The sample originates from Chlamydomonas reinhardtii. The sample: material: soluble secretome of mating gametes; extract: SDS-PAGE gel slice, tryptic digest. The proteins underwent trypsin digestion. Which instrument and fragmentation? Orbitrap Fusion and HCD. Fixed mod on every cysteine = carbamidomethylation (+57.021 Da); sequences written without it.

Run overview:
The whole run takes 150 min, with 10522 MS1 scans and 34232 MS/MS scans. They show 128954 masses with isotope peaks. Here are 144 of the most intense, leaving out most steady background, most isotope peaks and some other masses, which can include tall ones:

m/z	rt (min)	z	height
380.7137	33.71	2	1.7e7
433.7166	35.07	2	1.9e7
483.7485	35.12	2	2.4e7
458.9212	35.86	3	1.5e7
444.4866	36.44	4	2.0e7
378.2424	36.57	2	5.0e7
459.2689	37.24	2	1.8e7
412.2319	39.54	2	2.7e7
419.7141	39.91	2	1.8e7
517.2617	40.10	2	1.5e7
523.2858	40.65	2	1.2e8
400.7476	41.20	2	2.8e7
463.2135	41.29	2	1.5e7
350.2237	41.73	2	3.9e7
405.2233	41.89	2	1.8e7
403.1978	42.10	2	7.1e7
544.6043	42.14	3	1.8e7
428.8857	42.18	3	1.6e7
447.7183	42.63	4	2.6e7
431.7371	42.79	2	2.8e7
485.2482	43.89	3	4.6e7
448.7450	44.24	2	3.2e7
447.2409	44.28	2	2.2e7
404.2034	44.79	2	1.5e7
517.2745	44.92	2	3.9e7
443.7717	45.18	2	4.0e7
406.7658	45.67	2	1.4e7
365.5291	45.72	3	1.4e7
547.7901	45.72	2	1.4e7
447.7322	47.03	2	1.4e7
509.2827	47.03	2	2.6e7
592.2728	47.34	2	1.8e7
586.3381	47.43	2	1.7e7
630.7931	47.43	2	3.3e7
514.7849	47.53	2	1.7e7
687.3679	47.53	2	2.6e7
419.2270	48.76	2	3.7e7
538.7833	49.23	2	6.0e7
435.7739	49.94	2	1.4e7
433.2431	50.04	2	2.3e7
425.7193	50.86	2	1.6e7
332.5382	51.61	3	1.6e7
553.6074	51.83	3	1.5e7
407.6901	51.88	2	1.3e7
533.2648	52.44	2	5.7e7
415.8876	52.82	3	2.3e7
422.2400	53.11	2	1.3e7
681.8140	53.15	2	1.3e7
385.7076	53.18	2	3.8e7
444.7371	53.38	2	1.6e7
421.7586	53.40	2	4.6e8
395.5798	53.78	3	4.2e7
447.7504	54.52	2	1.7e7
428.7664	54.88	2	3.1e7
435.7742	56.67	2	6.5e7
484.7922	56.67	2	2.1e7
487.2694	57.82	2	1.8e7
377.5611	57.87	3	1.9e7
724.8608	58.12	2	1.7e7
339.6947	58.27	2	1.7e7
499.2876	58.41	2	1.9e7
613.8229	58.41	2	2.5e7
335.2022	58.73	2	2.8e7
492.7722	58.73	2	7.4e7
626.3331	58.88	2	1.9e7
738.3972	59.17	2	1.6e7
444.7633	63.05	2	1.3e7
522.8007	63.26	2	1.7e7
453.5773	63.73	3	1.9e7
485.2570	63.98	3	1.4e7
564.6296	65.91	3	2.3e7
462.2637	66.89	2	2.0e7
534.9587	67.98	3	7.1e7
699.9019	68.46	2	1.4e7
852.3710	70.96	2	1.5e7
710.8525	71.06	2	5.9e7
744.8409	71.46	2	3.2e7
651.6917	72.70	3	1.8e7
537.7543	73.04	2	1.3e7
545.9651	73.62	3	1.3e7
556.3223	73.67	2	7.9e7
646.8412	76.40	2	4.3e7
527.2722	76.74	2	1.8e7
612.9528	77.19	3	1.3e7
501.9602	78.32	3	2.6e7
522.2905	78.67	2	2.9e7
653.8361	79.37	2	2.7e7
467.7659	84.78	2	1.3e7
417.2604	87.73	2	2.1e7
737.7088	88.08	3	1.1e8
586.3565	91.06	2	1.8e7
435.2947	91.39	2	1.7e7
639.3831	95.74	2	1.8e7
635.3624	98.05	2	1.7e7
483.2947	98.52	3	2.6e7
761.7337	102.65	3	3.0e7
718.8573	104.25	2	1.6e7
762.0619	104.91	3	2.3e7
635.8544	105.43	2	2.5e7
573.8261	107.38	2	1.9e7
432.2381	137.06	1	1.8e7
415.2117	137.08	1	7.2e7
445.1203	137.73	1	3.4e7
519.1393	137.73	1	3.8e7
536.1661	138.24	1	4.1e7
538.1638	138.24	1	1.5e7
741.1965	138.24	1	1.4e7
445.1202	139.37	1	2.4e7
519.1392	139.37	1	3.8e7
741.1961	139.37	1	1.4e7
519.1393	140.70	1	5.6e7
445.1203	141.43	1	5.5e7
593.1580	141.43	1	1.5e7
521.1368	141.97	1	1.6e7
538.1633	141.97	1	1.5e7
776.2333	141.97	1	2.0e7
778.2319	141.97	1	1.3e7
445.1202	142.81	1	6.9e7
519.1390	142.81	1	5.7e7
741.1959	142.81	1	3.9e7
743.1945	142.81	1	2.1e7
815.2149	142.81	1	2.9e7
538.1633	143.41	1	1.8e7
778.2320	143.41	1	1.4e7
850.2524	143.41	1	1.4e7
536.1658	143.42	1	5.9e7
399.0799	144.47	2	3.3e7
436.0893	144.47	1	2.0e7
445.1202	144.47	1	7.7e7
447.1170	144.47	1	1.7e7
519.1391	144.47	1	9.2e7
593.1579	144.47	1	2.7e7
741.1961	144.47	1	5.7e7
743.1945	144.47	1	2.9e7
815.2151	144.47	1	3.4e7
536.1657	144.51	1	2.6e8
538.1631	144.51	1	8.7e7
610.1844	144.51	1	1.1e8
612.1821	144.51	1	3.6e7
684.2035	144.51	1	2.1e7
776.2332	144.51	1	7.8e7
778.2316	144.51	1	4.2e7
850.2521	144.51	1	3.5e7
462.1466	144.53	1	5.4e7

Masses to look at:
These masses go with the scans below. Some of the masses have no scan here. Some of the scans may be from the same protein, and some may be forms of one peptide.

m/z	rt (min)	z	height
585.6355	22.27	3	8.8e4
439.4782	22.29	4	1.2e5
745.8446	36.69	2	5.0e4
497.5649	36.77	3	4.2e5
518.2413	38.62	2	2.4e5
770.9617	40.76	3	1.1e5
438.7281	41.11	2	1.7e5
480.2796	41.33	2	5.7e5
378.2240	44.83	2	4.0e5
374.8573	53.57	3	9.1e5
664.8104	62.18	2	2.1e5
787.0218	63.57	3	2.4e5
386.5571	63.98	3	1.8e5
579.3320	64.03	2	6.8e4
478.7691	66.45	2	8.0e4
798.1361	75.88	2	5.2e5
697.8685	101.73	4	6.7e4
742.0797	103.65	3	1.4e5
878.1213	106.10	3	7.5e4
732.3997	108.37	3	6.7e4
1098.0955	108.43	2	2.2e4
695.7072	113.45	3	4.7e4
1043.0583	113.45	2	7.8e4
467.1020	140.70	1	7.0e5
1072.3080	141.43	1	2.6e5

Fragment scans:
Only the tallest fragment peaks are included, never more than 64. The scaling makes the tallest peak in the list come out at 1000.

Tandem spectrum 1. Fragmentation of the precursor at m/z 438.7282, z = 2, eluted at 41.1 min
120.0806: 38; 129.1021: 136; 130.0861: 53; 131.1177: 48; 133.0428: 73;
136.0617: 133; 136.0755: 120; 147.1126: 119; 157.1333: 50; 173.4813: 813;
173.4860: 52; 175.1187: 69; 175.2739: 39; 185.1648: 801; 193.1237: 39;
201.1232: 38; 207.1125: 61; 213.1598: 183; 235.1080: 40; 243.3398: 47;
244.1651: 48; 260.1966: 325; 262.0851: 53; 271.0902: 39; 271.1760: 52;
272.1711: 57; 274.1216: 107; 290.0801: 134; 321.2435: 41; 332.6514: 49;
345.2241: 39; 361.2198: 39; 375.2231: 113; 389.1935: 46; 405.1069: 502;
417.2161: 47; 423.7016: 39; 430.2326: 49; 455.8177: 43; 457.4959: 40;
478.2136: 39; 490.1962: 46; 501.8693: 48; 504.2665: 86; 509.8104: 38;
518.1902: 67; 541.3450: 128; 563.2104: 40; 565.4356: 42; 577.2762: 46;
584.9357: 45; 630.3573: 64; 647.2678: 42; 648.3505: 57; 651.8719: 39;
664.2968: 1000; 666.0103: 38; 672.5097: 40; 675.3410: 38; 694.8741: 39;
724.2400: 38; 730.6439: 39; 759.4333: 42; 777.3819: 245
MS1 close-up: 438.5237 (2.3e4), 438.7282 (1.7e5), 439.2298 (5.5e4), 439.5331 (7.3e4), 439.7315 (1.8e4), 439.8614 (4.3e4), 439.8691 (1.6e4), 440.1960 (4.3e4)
Fragment ions:
  664.30 y5
  185.16 a2
  405.11 int. CED
  260.20 y2
  777.38 y6
  213.16 b2
  129.10 y1-H2O
  290.08 int. CE
  147.11 y1
  375.22 y3
  274.12 int. LC
  504.27 y4
  133.04 Imm-C(cam)
  518.19 int. LCED
  262.09 int. CE-CO
  130.09 y1-NH3
  332.65 y5^2
  389.19 y6^2
  647.27 y5-NH3
Likeliest peptide: VLCEDLK
Assignment confidence: 99%

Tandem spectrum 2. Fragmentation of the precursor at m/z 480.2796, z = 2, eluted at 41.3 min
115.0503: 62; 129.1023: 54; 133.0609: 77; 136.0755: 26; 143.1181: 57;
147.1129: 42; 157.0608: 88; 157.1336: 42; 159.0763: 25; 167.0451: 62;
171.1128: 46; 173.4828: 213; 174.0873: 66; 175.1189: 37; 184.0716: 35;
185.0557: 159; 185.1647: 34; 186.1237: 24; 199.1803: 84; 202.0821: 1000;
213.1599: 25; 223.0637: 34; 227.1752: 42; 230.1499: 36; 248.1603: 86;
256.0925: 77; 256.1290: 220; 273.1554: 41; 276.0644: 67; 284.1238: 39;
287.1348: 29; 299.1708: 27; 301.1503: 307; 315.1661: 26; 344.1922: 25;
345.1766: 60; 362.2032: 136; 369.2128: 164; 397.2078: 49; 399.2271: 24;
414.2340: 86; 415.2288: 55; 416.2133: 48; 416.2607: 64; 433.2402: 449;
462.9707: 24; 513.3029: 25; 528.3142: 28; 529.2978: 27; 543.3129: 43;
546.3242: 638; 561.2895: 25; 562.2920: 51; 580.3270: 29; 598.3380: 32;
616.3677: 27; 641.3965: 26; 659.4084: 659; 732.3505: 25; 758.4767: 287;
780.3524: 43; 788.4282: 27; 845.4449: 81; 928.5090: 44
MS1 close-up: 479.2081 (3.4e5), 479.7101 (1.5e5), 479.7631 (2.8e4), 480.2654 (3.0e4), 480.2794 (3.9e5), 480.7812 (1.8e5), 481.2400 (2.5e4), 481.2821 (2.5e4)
Fragment ions:
  202.08 b2
  659.41 y6
  546.32 y5
  433.24 y4
  301.15 b3
  758.48 y7
  185.06 b2-NH3
  362.20 y3
  248.16 y2
  414.23 b4
  199.18 int. LI-CO
  174.09 a2
  345.18 y3-NH3
  415.23 y4-H2O
  129.10 y1-H2O
  397.21 b4-NH3
  416.21 y4-NH3
  227.18 int. LI
  147.11 y1
  273.16 a3
  284.12 b3-NH3
  230.15 y2-H2O
  184.07 b2-H2O
  185.16 int. VL-CO
  287.13 int. ANT
  528.31 y5-H2O
  299.17 int. IAN
  529.30 y5-NH3
  641.40 y6-H2O
  213.16 int. VL
  344.19 y3-H2O
Likeliest peptide: SNVLIANTK
Assignment confidence: 99%

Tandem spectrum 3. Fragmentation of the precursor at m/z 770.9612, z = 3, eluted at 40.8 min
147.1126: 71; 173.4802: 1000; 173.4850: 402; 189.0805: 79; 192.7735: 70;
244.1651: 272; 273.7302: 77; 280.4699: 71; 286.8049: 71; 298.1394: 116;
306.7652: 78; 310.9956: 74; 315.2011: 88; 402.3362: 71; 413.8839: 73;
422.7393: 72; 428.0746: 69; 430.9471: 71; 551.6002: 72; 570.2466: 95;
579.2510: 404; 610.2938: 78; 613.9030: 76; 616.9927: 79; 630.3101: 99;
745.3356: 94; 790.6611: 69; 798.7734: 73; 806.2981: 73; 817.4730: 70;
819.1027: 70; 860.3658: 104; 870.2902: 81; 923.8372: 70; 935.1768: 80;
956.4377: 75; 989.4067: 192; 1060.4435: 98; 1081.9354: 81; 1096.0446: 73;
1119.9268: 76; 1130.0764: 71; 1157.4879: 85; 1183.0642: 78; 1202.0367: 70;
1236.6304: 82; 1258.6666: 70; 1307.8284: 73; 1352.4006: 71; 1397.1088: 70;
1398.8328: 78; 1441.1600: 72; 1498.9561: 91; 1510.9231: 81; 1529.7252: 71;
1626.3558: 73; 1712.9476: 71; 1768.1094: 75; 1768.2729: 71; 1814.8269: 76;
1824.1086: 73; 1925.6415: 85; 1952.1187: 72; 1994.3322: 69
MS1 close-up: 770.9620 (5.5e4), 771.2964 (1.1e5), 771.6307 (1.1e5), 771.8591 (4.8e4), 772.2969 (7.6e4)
Fragment ions: none
Likeliest peptide: not identified

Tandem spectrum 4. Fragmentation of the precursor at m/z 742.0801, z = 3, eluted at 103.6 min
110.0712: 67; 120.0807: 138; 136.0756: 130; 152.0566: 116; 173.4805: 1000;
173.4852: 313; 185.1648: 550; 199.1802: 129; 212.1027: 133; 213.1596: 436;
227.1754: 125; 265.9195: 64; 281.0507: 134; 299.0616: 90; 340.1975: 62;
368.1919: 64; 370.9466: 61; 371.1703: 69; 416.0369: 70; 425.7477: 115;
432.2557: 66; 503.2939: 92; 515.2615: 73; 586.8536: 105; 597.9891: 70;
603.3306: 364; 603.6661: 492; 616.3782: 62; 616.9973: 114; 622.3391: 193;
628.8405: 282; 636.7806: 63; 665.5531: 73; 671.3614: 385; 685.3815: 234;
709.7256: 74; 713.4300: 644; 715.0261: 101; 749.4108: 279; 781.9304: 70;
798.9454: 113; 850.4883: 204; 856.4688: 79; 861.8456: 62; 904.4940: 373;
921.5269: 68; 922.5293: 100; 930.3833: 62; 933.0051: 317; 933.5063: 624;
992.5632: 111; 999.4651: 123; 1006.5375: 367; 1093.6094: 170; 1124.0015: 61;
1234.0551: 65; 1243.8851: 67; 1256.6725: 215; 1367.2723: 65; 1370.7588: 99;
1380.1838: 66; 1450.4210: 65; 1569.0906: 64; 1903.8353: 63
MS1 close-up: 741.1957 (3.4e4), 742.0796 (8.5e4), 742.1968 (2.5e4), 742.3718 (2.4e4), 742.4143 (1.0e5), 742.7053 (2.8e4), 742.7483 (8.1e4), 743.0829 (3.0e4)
Fragment ions:
  713.43 y7
  933.51 y18^2+i
  185.16 a2
  213.16 b2
  671.36 y19^3
  904.49 y17^2
  1006.54 y19^2
  933.01 y18^2
  628.84 y12^2
  749.41 y14^2
  685.38 y13^2
  1256.67 y12
  850.49 y8
  622.34 y18^3
  1093.61 y11
  120.08 Imm-F
  212.10 int. PN
  136.08 Imm-Y
  425.75 y8^2
  798.95 y15^2
  992.56 y10
  503.29 y5
  921.53 y9
  110.07 Imm-H
  432.26 y4
  368.19 int. GPNV
  616.38 y6
Likeliest peptide: VLFGPNVQIYTAAHPLAGSLR
Assignment confidence: 99%

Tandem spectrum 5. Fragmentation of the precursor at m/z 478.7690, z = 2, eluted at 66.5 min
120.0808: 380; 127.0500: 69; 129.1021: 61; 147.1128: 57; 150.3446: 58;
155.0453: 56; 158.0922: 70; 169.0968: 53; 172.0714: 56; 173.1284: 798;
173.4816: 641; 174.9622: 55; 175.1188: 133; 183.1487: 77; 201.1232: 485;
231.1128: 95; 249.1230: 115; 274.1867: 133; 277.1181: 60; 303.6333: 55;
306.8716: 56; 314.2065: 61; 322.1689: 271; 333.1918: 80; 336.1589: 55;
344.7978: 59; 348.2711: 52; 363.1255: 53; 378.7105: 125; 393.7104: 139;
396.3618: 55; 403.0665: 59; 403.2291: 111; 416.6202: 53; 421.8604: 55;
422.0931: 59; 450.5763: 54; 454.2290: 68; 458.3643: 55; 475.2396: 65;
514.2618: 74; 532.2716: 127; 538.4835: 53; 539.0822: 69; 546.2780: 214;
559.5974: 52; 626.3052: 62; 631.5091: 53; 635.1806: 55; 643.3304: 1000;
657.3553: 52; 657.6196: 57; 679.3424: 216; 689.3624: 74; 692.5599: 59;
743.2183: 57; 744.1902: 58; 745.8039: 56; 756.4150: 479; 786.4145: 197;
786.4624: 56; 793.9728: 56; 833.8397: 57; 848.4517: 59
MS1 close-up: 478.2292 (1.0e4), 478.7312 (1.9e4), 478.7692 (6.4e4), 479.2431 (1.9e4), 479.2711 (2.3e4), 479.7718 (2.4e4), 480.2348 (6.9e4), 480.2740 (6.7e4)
Fragment ions:
  643.33 y5
  173.13 a2
  201.12 b2
  756.42 y6
  322.17 y5^2
  546.28 y4
  175.12 y1
  378.71 y6^2
  158.09 y1-NH3
  475.24 y3
  626.31 y5-NH3
  314.21 b3
  169.10 int. PA
Likeliest peptide: TVLPANWR
Assignment confidence: 99%

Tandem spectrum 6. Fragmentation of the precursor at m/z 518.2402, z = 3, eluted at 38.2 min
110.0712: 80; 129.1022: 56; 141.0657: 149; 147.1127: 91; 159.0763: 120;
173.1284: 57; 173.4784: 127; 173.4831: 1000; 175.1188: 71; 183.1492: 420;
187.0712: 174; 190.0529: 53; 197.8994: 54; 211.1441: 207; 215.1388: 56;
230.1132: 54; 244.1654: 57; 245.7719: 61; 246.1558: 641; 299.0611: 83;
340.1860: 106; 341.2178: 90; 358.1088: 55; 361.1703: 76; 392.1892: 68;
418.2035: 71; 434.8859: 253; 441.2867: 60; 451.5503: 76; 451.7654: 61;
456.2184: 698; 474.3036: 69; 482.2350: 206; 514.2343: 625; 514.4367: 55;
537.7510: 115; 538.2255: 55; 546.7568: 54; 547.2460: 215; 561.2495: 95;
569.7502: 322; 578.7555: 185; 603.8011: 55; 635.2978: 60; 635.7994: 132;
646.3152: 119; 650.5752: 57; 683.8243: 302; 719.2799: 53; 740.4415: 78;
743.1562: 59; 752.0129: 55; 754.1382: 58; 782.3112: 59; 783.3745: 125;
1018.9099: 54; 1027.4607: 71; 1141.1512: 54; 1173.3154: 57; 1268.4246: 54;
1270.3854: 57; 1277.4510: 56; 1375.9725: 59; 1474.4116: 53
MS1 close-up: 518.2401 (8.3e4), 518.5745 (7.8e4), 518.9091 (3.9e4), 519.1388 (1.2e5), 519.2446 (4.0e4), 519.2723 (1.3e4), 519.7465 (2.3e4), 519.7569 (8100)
Fragment ions:
  456.22 y12^3
  246.16 y2
  514.23 y9^2
  569.75 y10-H2O^2
  683.82 y12^2
  547.25 y5
  482.24 y9-CH4SO^2
  578.76 y10^2
  187.07 b2
  783.37 y7
  159.08 a2
  646.32 y6
  340.19 int. PIE
  110.07 Imm-H
  175.12 y1
  418.20 y4
  1027.46 y9
  392.19 y7^2
  635.30 y11^2
  546.76 y10-CH4SO^2
Likeliest peptide: ADPIEPM[Oxidation]HVEGDAR
Assignment confidence: 99%

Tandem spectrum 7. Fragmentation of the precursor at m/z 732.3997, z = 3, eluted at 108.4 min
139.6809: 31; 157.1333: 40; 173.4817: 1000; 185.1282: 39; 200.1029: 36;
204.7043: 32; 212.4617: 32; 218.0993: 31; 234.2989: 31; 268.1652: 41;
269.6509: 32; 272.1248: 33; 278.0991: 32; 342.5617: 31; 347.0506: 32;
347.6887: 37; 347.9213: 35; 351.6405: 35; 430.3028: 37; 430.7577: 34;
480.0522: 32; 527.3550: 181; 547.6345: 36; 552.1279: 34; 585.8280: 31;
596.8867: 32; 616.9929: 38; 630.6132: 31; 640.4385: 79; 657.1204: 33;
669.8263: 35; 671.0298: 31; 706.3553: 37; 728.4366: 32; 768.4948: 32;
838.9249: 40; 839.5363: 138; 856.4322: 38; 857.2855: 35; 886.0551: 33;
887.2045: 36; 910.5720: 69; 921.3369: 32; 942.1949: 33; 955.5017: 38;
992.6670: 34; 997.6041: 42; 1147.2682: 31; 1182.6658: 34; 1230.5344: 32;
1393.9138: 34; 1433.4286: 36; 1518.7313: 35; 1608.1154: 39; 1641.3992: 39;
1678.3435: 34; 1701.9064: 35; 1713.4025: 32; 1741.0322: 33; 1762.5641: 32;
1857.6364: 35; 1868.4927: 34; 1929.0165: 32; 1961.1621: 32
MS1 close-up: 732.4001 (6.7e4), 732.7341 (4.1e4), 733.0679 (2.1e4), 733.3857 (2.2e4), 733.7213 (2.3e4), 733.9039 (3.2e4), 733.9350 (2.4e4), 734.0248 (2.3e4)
Fragment ions:
  527.36 y5
  839.54 y8
  640.44 y6
  910.57 y9
  997.60 y10
  268.17 int. PAV
  157.13 a2
  185.13 b2
  856.43 b8
  955.50 b9
  430.30 y4
  768.49 y7
  671.03 y20^3
Likeliest peptide: ALSWAQQAVADGSAAQLPAVLK
Assignment confidence: 90%

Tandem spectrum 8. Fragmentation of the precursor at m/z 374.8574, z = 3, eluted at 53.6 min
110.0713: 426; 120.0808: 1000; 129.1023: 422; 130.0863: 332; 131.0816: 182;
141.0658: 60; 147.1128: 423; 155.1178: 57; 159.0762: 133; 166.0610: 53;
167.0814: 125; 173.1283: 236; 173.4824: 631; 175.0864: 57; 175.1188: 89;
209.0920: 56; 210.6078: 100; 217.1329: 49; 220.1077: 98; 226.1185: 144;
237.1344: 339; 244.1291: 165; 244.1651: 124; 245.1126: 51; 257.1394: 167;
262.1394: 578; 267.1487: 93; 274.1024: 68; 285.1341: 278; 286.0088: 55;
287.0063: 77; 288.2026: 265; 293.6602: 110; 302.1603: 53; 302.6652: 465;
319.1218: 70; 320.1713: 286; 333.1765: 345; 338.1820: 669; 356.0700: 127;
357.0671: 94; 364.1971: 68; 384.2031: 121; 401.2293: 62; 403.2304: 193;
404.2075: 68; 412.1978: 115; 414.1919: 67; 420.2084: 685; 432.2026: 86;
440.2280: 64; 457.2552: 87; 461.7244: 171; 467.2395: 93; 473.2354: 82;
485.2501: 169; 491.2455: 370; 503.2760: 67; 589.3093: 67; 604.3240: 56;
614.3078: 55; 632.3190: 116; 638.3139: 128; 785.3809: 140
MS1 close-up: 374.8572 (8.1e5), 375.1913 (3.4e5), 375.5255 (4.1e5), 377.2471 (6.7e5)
Fragment ions:
  120.08 Imm-F
  420.21 y4
  338.18 b3
  262.14 y2
  110.07 Imm-H
  147.11 y1
  129.10 y1-H2O
  491.25 y5
  333.18 y3
  237.13 int. VH
  130.09 y1-NH3
  320.17 b3-H2O
  285.13 int. HF
  173.13 a2
  131.08 int. AS-CO
  461.72 y8^2
  485.25 b4
  257.14 int. HF-CO
  244.13 y2-H2O
  785.38 y7
  159.08 int. AS
  638.31 y6
  384.20 int. VHF
  632.32 b5
  210.61 y4^2
  467.24 b4-H2O
  457.26 a4
  432.20 int. HFF
  473.24 y5-H2O
  274.10 int. SAD
  141.07 int. AS-H2O
  604.32 a5
  614.31 b5-H2O
  245.11 y2-NH3
Likeliest peptide: TVHFFASADK
Assignment confidence: 99%

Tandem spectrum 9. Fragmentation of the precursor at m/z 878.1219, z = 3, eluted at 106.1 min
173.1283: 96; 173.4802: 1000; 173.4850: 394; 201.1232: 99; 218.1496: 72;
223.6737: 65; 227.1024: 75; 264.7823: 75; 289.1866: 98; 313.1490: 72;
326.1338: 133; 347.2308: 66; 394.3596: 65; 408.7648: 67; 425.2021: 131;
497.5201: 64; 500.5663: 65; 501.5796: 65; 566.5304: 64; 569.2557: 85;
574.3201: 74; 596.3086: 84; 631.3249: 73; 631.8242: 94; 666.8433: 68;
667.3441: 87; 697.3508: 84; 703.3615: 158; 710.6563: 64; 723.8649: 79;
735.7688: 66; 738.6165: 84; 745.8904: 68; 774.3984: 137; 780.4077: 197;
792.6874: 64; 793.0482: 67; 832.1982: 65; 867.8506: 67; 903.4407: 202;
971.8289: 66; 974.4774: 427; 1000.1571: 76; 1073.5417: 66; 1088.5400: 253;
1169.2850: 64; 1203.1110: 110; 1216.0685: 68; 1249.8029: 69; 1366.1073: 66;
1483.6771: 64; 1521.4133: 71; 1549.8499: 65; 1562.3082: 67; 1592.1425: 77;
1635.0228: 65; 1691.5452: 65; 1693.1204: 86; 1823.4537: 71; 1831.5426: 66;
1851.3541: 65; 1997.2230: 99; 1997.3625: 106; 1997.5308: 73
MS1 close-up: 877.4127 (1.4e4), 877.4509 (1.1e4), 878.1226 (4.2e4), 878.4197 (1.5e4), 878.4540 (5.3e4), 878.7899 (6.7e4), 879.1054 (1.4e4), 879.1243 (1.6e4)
Fragment ions:
  974.48 y10
  903.44 y9
  780.41 b16^2
  703.36 y7
  774.40 y8
  1203.11 y25^2
  201.12 y2-NH3
  289.19 y3
  569.26 int. PEEAAA
  574.32 y6
  218.15 y2
  1073.54 y11
Likeliest peptide: LNPEAGPLKPEEAAAAVAEAEADVAAK
Assignment confidence: 90%

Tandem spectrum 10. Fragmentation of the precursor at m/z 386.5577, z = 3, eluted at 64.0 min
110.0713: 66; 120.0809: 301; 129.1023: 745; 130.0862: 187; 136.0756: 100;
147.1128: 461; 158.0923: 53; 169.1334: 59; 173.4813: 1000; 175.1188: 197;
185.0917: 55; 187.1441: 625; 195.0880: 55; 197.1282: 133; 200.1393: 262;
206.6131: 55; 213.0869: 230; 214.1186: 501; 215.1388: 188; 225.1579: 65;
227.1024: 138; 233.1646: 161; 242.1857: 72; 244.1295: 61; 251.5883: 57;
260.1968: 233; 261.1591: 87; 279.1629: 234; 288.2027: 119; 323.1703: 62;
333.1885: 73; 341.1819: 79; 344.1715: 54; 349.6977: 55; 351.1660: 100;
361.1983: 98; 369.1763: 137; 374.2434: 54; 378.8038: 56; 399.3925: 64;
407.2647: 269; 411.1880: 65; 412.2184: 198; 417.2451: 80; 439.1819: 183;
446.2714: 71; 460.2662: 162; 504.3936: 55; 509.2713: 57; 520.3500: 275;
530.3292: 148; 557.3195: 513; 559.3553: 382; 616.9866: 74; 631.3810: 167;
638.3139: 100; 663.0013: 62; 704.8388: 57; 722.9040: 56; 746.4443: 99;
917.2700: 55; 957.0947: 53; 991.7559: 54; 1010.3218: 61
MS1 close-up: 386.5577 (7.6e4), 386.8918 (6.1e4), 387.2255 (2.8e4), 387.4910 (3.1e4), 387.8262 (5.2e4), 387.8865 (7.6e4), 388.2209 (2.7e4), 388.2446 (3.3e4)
Fragment ions:
  129.10 y1-H2O
  147.11 y1
  120.08 Imm-F
  520.35 y4
  407.26 y3
  200.14 b2
  260.20 y2
  412.22 b4
  130.09 y1-NH3
  439.18 int. PDPE
  631.38 y5-H2O
  638.31 b6
  746.44 y6
  341.18 int. KPD
  242.19 y2-H2O
  509.27 b5
  206.61 b4^2
  374.24 int. IFI
Likeliest peptide: AKPDPEIFIK
Assignment confidence: 99%

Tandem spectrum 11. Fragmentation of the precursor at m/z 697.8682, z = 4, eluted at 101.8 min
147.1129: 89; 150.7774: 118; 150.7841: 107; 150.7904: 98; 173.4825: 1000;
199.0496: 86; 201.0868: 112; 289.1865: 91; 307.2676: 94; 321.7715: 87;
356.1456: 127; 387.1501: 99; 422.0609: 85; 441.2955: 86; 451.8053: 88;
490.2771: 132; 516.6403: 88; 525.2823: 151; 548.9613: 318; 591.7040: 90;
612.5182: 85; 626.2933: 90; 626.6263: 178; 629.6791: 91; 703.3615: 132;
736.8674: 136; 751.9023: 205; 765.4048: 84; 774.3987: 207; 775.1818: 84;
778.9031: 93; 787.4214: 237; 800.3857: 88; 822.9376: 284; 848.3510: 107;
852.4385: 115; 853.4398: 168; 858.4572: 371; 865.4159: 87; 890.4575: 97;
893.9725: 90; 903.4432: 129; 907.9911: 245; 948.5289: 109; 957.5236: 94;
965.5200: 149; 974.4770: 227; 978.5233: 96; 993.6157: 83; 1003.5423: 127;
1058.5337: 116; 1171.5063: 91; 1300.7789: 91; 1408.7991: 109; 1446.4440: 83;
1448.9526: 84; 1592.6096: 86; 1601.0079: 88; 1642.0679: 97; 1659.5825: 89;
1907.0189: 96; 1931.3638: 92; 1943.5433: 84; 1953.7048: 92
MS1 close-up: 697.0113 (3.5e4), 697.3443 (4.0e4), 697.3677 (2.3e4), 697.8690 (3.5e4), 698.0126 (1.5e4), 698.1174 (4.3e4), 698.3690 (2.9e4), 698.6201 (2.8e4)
Relative to scan 9, this peptide measures about 156.10 Da heavier. Shared peaks include that scan's y3, y7, y8, y9 and y10. Shifted by that mass, divided by the ion's charge: that scan's b16^2 to 858.46 (b17^2 here).
Fragment ions:
  858.46 b17^2
  548.96 b16^3
  822.94 b16^2
  907.99 b18^2
  787.42 b15^2
  974.48 y10
  774.40 y8
  751.90 b14^2
  525.28 b15^3
  703.36 y7
  903.44 y9
  356.15 int. PEE
  948.53 b9
  387.15 int. AEAD
  778.90 b15-NH3^2
  289.19 y3
  147.11 y1
Likeliest peptide: RLNPEAGPLKPEEAAAAVAEAEADVAAK
Assignment confidence: 90%

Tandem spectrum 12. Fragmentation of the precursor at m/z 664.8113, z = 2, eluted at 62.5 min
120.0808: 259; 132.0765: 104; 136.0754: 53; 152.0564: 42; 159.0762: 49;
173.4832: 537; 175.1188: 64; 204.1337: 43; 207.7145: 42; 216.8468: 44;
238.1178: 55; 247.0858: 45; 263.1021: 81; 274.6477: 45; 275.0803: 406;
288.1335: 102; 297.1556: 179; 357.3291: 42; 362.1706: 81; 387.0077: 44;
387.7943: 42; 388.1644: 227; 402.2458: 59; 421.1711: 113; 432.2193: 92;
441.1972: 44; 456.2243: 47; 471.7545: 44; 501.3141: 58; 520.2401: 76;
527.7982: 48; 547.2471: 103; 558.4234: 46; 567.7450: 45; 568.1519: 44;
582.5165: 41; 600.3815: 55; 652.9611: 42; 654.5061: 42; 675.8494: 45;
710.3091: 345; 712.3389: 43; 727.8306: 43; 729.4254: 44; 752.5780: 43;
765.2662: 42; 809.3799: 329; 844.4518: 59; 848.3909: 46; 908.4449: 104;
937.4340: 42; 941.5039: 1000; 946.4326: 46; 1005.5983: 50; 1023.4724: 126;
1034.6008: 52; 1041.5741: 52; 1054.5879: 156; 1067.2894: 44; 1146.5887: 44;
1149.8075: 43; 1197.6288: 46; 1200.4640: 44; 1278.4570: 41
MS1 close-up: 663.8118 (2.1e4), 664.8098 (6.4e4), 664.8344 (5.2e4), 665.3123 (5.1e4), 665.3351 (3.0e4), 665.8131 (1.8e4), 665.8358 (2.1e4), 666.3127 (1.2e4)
Fragment ions:
  710.31 y6
  809.38 y7
  120.08 Imm-F
  1023.47 y9
  421.17 b4
  908.44 y8
  547.25 y5
  288.13 b3-H2O
  432.22 y4
  362.17 int. FDV
  520.24 b5
  136.08 Imm-Y
  159.08 b2
  204.13 y2
Likeliest peptide: GTFDVVYDNNGK
Assignment confidence: 99%
Looks chimeric with: NCLPDEVVVQR/2 at m/z 664.83, with y1 175.12, b2 275.08, b3 388.16, y3 402.25, y4 501.31, y5 600.38, y6 729.43, y7 844.45, y8 941.50, y9 1054.59

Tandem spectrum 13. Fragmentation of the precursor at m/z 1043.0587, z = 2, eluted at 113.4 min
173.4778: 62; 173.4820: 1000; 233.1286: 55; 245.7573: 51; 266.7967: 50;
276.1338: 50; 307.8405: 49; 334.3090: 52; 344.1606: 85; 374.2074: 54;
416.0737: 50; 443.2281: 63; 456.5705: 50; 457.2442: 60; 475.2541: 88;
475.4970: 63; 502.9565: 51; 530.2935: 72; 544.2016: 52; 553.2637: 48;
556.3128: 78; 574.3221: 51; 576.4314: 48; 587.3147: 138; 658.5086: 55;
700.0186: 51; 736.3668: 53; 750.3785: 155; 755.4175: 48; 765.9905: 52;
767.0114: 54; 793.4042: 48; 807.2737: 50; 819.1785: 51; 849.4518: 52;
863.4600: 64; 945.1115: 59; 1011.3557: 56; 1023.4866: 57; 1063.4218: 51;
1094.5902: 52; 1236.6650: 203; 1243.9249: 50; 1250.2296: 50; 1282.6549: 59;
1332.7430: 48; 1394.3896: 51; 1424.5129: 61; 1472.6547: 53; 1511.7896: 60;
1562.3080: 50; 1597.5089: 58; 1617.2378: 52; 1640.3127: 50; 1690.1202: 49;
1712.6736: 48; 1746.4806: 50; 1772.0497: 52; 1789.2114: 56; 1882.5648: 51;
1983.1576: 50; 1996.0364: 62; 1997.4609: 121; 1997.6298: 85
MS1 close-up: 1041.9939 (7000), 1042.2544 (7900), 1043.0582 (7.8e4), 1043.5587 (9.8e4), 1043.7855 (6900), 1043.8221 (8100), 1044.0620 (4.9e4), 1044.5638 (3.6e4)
Fragment ions:
  1236.67 y11
  750.38 y7
  587.31 y6
  475.25 b4
  556.31 b5-H2O
  530.29 y5
  863.46 y8
  457.24 b4-H2O
  1511.79 y13
  374.21 b3
  736.37 int. PYTVFQ
  849.45 b7
  574.32 b5
Likeliest peptide: LPYTVFQPLYIYGPNTAK
Assignment confidence: 90%

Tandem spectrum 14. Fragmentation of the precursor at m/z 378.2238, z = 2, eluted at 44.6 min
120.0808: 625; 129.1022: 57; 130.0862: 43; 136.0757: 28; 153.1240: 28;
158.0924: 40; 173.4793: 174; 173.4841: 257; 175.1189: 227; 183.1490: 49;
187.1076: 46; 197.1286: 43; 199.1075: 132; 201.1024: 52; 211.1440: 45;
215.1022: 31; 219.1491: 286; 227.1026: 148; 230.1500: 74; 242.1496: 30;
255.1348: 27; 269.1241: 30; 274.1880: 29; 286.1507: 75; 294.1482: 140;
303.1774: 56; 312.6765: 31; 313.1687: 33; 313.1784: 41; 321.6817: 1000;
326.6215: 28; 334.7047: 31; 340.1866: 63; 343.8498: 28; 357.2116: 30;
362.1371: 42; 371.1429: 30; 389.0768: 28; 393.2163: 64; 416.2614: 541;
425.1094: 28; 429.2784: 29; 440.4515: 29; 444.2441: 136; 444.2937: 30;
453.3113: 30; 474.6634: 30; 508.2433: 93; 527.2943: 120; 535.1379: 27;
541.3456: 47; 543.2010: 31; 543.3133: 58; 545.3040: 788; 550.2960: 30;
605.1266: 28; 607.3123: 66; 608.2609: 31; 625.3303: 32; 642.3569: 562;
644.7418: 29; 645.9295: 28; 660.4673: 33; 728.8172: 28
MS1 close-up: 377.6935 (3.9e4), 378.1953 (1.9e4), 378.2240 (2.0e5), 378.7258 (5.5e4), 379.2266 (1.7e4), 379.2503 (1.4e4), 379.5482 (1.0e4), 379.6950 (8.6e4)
Fragment ions:
  321.68 y6^2
  545.30 y5
  642.36 y6
  416.26 y4
  175.12 y1
  227.10 int. PE
  199.11 int. PE-CO
  527.29 y5-H2O
  393.22 b4-H2O
  340.19 b3
  183.15 a2
  211.14 b2
  158.09 y1-NH3
  313.17 y6-NH3^2
  625.33 y6-NH3
  312.68 y6-H2O^2
  242.15 int. AAV
  274.19 y2
Likeliest peptide: LPEAAVR
Assignment confidence: 99%

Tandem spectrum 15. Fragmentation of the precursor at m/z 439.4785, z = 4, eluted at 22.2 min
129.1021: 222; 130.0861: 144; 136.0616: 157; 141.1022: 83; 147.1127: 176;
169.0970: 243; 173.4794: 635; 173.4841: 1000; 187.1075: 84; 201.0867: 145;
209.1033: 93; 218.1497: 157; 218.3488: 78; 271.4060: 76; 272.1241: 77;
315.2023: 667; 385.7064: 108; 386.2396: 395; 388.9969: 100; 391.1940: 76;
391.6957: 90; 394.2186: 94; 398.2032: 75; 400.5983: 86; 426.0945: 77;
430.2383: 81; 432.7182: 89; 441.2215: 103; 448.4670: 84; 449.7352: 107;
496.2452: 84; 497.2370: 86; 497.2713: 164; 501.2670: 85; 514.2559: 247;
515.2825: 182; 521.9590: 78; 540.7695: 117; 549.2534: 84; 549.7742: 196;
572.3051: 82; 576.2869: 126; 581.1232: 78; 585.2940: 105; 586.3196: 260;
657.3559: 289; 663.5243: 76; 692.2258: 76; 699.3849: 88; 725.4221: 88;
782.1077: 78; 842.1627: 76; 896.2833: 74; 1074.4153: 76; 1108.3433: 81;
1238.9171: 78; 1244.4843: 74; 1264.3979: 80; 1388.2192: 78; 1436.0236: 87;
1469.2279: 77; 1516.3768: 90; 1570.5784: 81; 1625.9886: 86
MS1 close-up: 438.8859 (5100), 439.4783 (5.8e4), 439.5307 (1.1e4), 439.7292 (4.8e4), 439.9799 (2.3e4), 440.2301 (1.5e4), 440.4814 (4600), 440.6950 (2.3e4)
Fragment ions:
  315.20 y3
  386.24 y4
  657.36 y7
  586.32 y6
  514.26 b9^2
  129.10 y1-H2O
  549.77 b10^2
  515.28 y5
  147.11 y1
  497.27 y5-H2O
  218.15 y2
  130.09 y1-NH3
  576.29 b11-H2O^2
  540.77 b10-H2O^2
  385.71 b7^2
  449.74 b8^2
  585.29 b11^2
  441.22 b8-NH3^2
  501.27 b4
  272.12 int. EAA
  398.20 int. PATQ
Likeliest peptide: KDEKPATQEAAAEAPAK
Assignment confidence: 99%

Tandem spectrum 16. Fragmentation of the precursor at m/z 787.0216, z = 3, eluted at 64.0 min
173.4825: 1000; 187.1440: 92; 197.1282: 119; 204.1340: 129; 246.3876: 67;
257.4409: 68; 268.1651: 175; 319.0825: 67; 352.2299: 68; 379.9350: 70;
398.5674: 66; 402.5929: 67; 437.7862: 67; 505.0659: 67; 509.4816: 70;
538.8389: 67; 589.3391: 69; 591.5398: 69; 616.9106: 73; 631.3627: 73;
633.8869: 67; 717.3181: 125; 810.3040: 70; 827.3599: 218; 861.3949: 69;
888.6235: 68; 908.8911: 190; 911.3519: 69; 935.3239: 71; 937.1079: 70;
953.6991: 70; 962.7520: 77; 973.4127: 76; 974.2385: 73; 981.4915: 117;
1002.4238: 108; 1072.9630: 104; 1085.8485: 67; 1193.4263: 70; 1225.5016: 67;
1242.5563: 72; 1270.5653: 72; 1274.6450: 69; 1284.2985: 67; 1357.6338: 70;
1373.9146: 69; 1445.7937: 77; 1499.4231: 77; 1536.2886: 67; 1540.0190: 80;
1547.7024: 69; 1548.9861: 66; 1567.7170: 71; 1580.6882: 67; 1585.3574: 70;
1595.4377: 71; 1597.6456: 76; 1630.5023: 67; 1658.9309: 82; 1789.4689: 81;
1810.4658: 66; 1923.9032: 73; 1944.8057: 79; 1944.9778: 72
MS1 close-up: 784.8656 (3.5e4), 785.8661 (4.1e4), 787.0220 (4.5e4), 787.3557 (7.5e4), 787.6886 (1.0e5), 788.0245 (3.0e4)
Fragment ions:
  827.36 y15^2
  908.89 y16^2
  268.17 b3-H2O
  204.13 y2
  717.32 y13^2
  197.13 b2-H2O
  981.49 y10
  1072.96 y20^2
  187.14 a2
  973.41 y17^2
  1270.57 y12
Likeliest peptide: LTAAGEYGYYCEPHQGAGMVGK
Assignment confidence: 90%

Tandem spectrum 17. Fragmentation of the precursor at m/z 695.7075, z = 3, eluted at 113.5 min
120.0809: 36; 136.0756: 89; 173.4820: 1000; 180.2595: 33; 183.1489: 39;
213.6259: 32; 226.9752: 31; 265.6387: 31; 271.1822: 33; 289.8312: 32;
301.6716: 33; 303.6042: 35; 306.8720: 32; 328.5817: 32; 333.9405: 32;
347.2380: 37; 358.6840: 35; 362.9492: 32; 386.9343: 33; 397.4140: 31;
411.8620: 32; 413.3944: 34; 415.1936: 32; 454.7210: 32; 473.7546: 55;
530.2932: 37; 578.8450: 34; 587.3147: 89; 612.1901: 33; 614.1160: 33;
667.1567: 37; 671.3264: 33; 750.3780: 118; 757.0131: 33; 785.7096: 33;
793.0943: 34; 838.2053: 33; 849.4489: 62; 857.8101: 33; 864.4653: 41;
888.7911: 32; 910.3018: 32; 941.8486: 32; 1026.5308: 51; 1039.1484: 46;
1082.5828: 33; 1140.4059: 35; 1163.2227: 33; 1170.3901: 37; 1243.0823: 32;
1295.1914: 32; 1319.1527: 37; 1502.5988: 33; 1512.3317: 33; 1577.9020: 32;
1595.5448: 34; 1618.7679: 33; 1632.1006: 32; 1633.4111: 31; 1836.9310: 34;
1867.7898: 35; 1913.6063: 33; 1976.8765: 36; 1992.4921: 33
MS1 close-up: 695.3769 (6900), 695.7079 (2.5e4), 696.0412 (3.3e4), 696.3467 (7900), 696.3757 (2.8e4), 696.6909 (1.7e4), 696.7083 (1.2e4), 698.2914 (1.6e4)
Same neutral mass as scan 13, in a different charge state and at about the same time. Shared peaks include scan 13's b7, y5, y6 and y7.
Fragment ions:
  750.38 y7
  136.08 Imm-Y
  587.31 y6
  849.45 b7
  1026.53 y9
  183.15 a2
  530.29 y5
  120.08 Imm-F
Likeliest peptide: LPYTVFQPLYIYGPNTAK
Assignment confidence: 90%

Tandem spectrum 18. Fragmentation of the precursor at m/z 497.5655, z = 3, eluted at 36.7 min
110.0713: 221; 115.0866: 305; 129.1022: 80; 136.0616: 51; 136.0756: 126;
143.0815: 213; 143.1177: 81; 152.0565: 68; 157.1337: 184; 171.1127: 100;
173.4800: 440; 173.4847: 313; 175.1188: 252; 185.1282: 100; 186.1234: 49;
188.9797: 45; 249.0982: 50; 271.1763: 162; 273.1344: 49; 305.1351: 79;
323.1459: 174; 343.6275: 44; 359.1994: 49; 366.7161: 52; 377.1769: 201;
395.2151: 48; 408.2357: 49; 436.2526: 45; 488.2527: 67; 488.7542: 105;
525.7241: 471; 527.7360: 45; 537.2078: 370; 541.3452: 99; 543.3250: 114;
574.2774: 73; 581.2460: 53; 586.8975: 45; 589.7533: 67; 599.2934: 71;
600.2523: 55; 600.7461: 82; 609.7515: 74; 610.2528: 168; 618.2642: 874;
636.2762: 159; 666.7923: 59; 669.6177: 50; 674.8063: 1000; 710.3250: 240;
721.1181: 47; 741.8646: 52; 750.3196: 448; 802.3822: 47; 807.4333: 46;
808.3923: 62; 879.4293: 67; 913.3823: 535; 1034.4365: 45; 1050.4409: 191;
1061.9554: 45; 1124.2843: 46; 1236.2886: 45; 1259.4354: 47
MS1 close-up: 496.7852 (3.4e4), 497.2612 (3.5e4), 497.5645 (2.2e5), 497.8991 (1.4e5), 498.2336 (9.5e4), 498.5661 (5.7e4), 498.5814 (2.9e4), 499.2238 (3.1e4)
Fragment ions:
  674.81 y11^2
  618.26 y10^2
  913.38 y7
  525.72 y8^2
  750.32 y6
  537.21 y4
  115.09 a2
  175.12 y1
  710.33 y12^2
  110.07 Imm-H
  143.08 b2
  377.18 y3
  1050.44 y8
  157.13 int. AI-CO
  323.15 int. GQH
  636.28 y5
  136.08 Imm-Y
  171.11 int. IG
  185.13 int. AI
  143.12 int. IG-CO
  609.75 y10-NH3^2
  589.75 y9^2
  581.25 y9-NH3^2
Likeliest peptide: AAIGQHYNVCSDR
Assignment confidence: 99%

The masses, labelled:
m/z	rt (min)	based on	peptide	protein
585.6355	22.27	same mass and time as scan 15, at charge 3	KDEKPATQEAAAEAPAK	a variant or close relative of Histone H2B.3 (P54346)
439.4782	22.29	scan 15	KDEKPATQEAAAEAPAK	a variant or close relative of Histone H2B.3 (P54346)
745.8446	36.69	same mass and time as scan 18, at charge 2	AAIGQHYNVCSDR	NAD-dependent epimerase/dehydratase domain-containing protein (A8IIK4)
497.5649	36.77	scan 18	AAIGQHYNVCSDR	NAD-dependent epimerase/dehydratase domain-containing protein (A8IIK4)
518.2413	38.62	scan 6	ADPIEPM[Oxidation]HVEGDAR	NAD-dependent epimerase/dehydratase domain-containing protein (A8IIK4)
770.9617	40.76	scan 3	no label	-
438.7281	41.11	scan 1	VLCEDLK	Uncharacterized protein (A0A2K3DF05)
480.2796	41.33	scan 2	SNVLIANTK	NAD-dependent epimerase/dehydratase domain-containing protein (A8IIK4)
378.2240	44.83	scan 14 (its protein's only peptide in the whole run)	LPEAAVR	Protein kinase domain-containing protein (A0A2K3CZI0) (rests on one peptide)
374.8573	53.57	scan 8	TVHFFASADK	NAD-dependent epimerase/dehydratase domain-containing protein (A8IIK4)
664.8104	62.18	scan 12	GTFDVVYDNNGK	NAD-dependent epimerase/dehydratase domain-containing protein (A8IIK4)
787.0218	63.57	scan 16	LTAAGEYGYYCEPHQGAGMVGK	PETE
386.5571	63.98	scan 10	AKPDPEIFIK	Uncharacterized protein (A0A2K3DF05)
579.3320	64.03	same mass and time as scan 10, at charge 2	AKPDPEIFIK	Uncharacterized protein (A0A2K3DF05)
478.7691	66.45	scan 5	TVLPANWR	NAD-dependent epimerase/dehydratase domain-containing protein (A8IIK4)
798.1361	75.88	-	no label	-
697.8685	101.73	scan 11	RLNPEAGPLKPEEAAAAVAEAEADVAAK	Maltose O-acetyltransferase (A0A2K3DBE2)
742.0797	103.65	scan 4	VLFGPNVQIYTAAHPLAGSLR	Maltose O-acetyltransferase (A0A2K3DBE2)
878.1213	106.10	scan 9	LNPEAGPLKPEEAAAAVAEAEADVAAK	Maltose O-acetyltransferase (A0A2K3DBE2)
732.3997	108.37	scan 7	ALSWAQQAVADGSAAQLPAVLK	DUF924 domain-containing protein (A0A2K3DJU8)
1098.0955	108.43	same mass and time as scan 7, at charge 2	ALSWAQQAVADGSAAQLPAVLK	DUF924 domain-containing protein (A0A2K3DJU8)
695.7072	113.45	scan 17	LPYTVFQPLYIYGPNTAK	NAD-dependent epimerase/dehydratase domain-containing protein (A8IIK4)
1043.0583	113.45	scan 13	LPYTVFQPLYIYGPNTAK	NAD-dependent epimerase/dehydratase domain-containing protein (A8IIK4)
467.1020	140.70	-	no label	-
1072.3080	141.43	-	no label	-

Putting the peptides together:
- Scans 1 and 10: 2 peptides of Uncharacterized protein (CHLRE_09g401330v5, A0A2K3DF05). These scans cover residues 63-69 and 152-161 of its 243 residues.
- Scans 2, 5, 6, 8, 12, 13, 17 and 18: 7 peptides of NAD-dependent epimerase/dehydratase domain-containing protein (CHLRE_10g440050v5, A8IIK4). These scans cover residues 31-39, 105-116, 146-159, 177-194, 240-252, 296-305 and 399-406 of its 439 residues.
- Scans 4, 9 and 11: 3 peptides of Maltose O-acetyltransferase (CHLRE_10g454150v5, A0A2K3DBE2). These scans cover residues 47-67 and 131-158 of its 169 residues.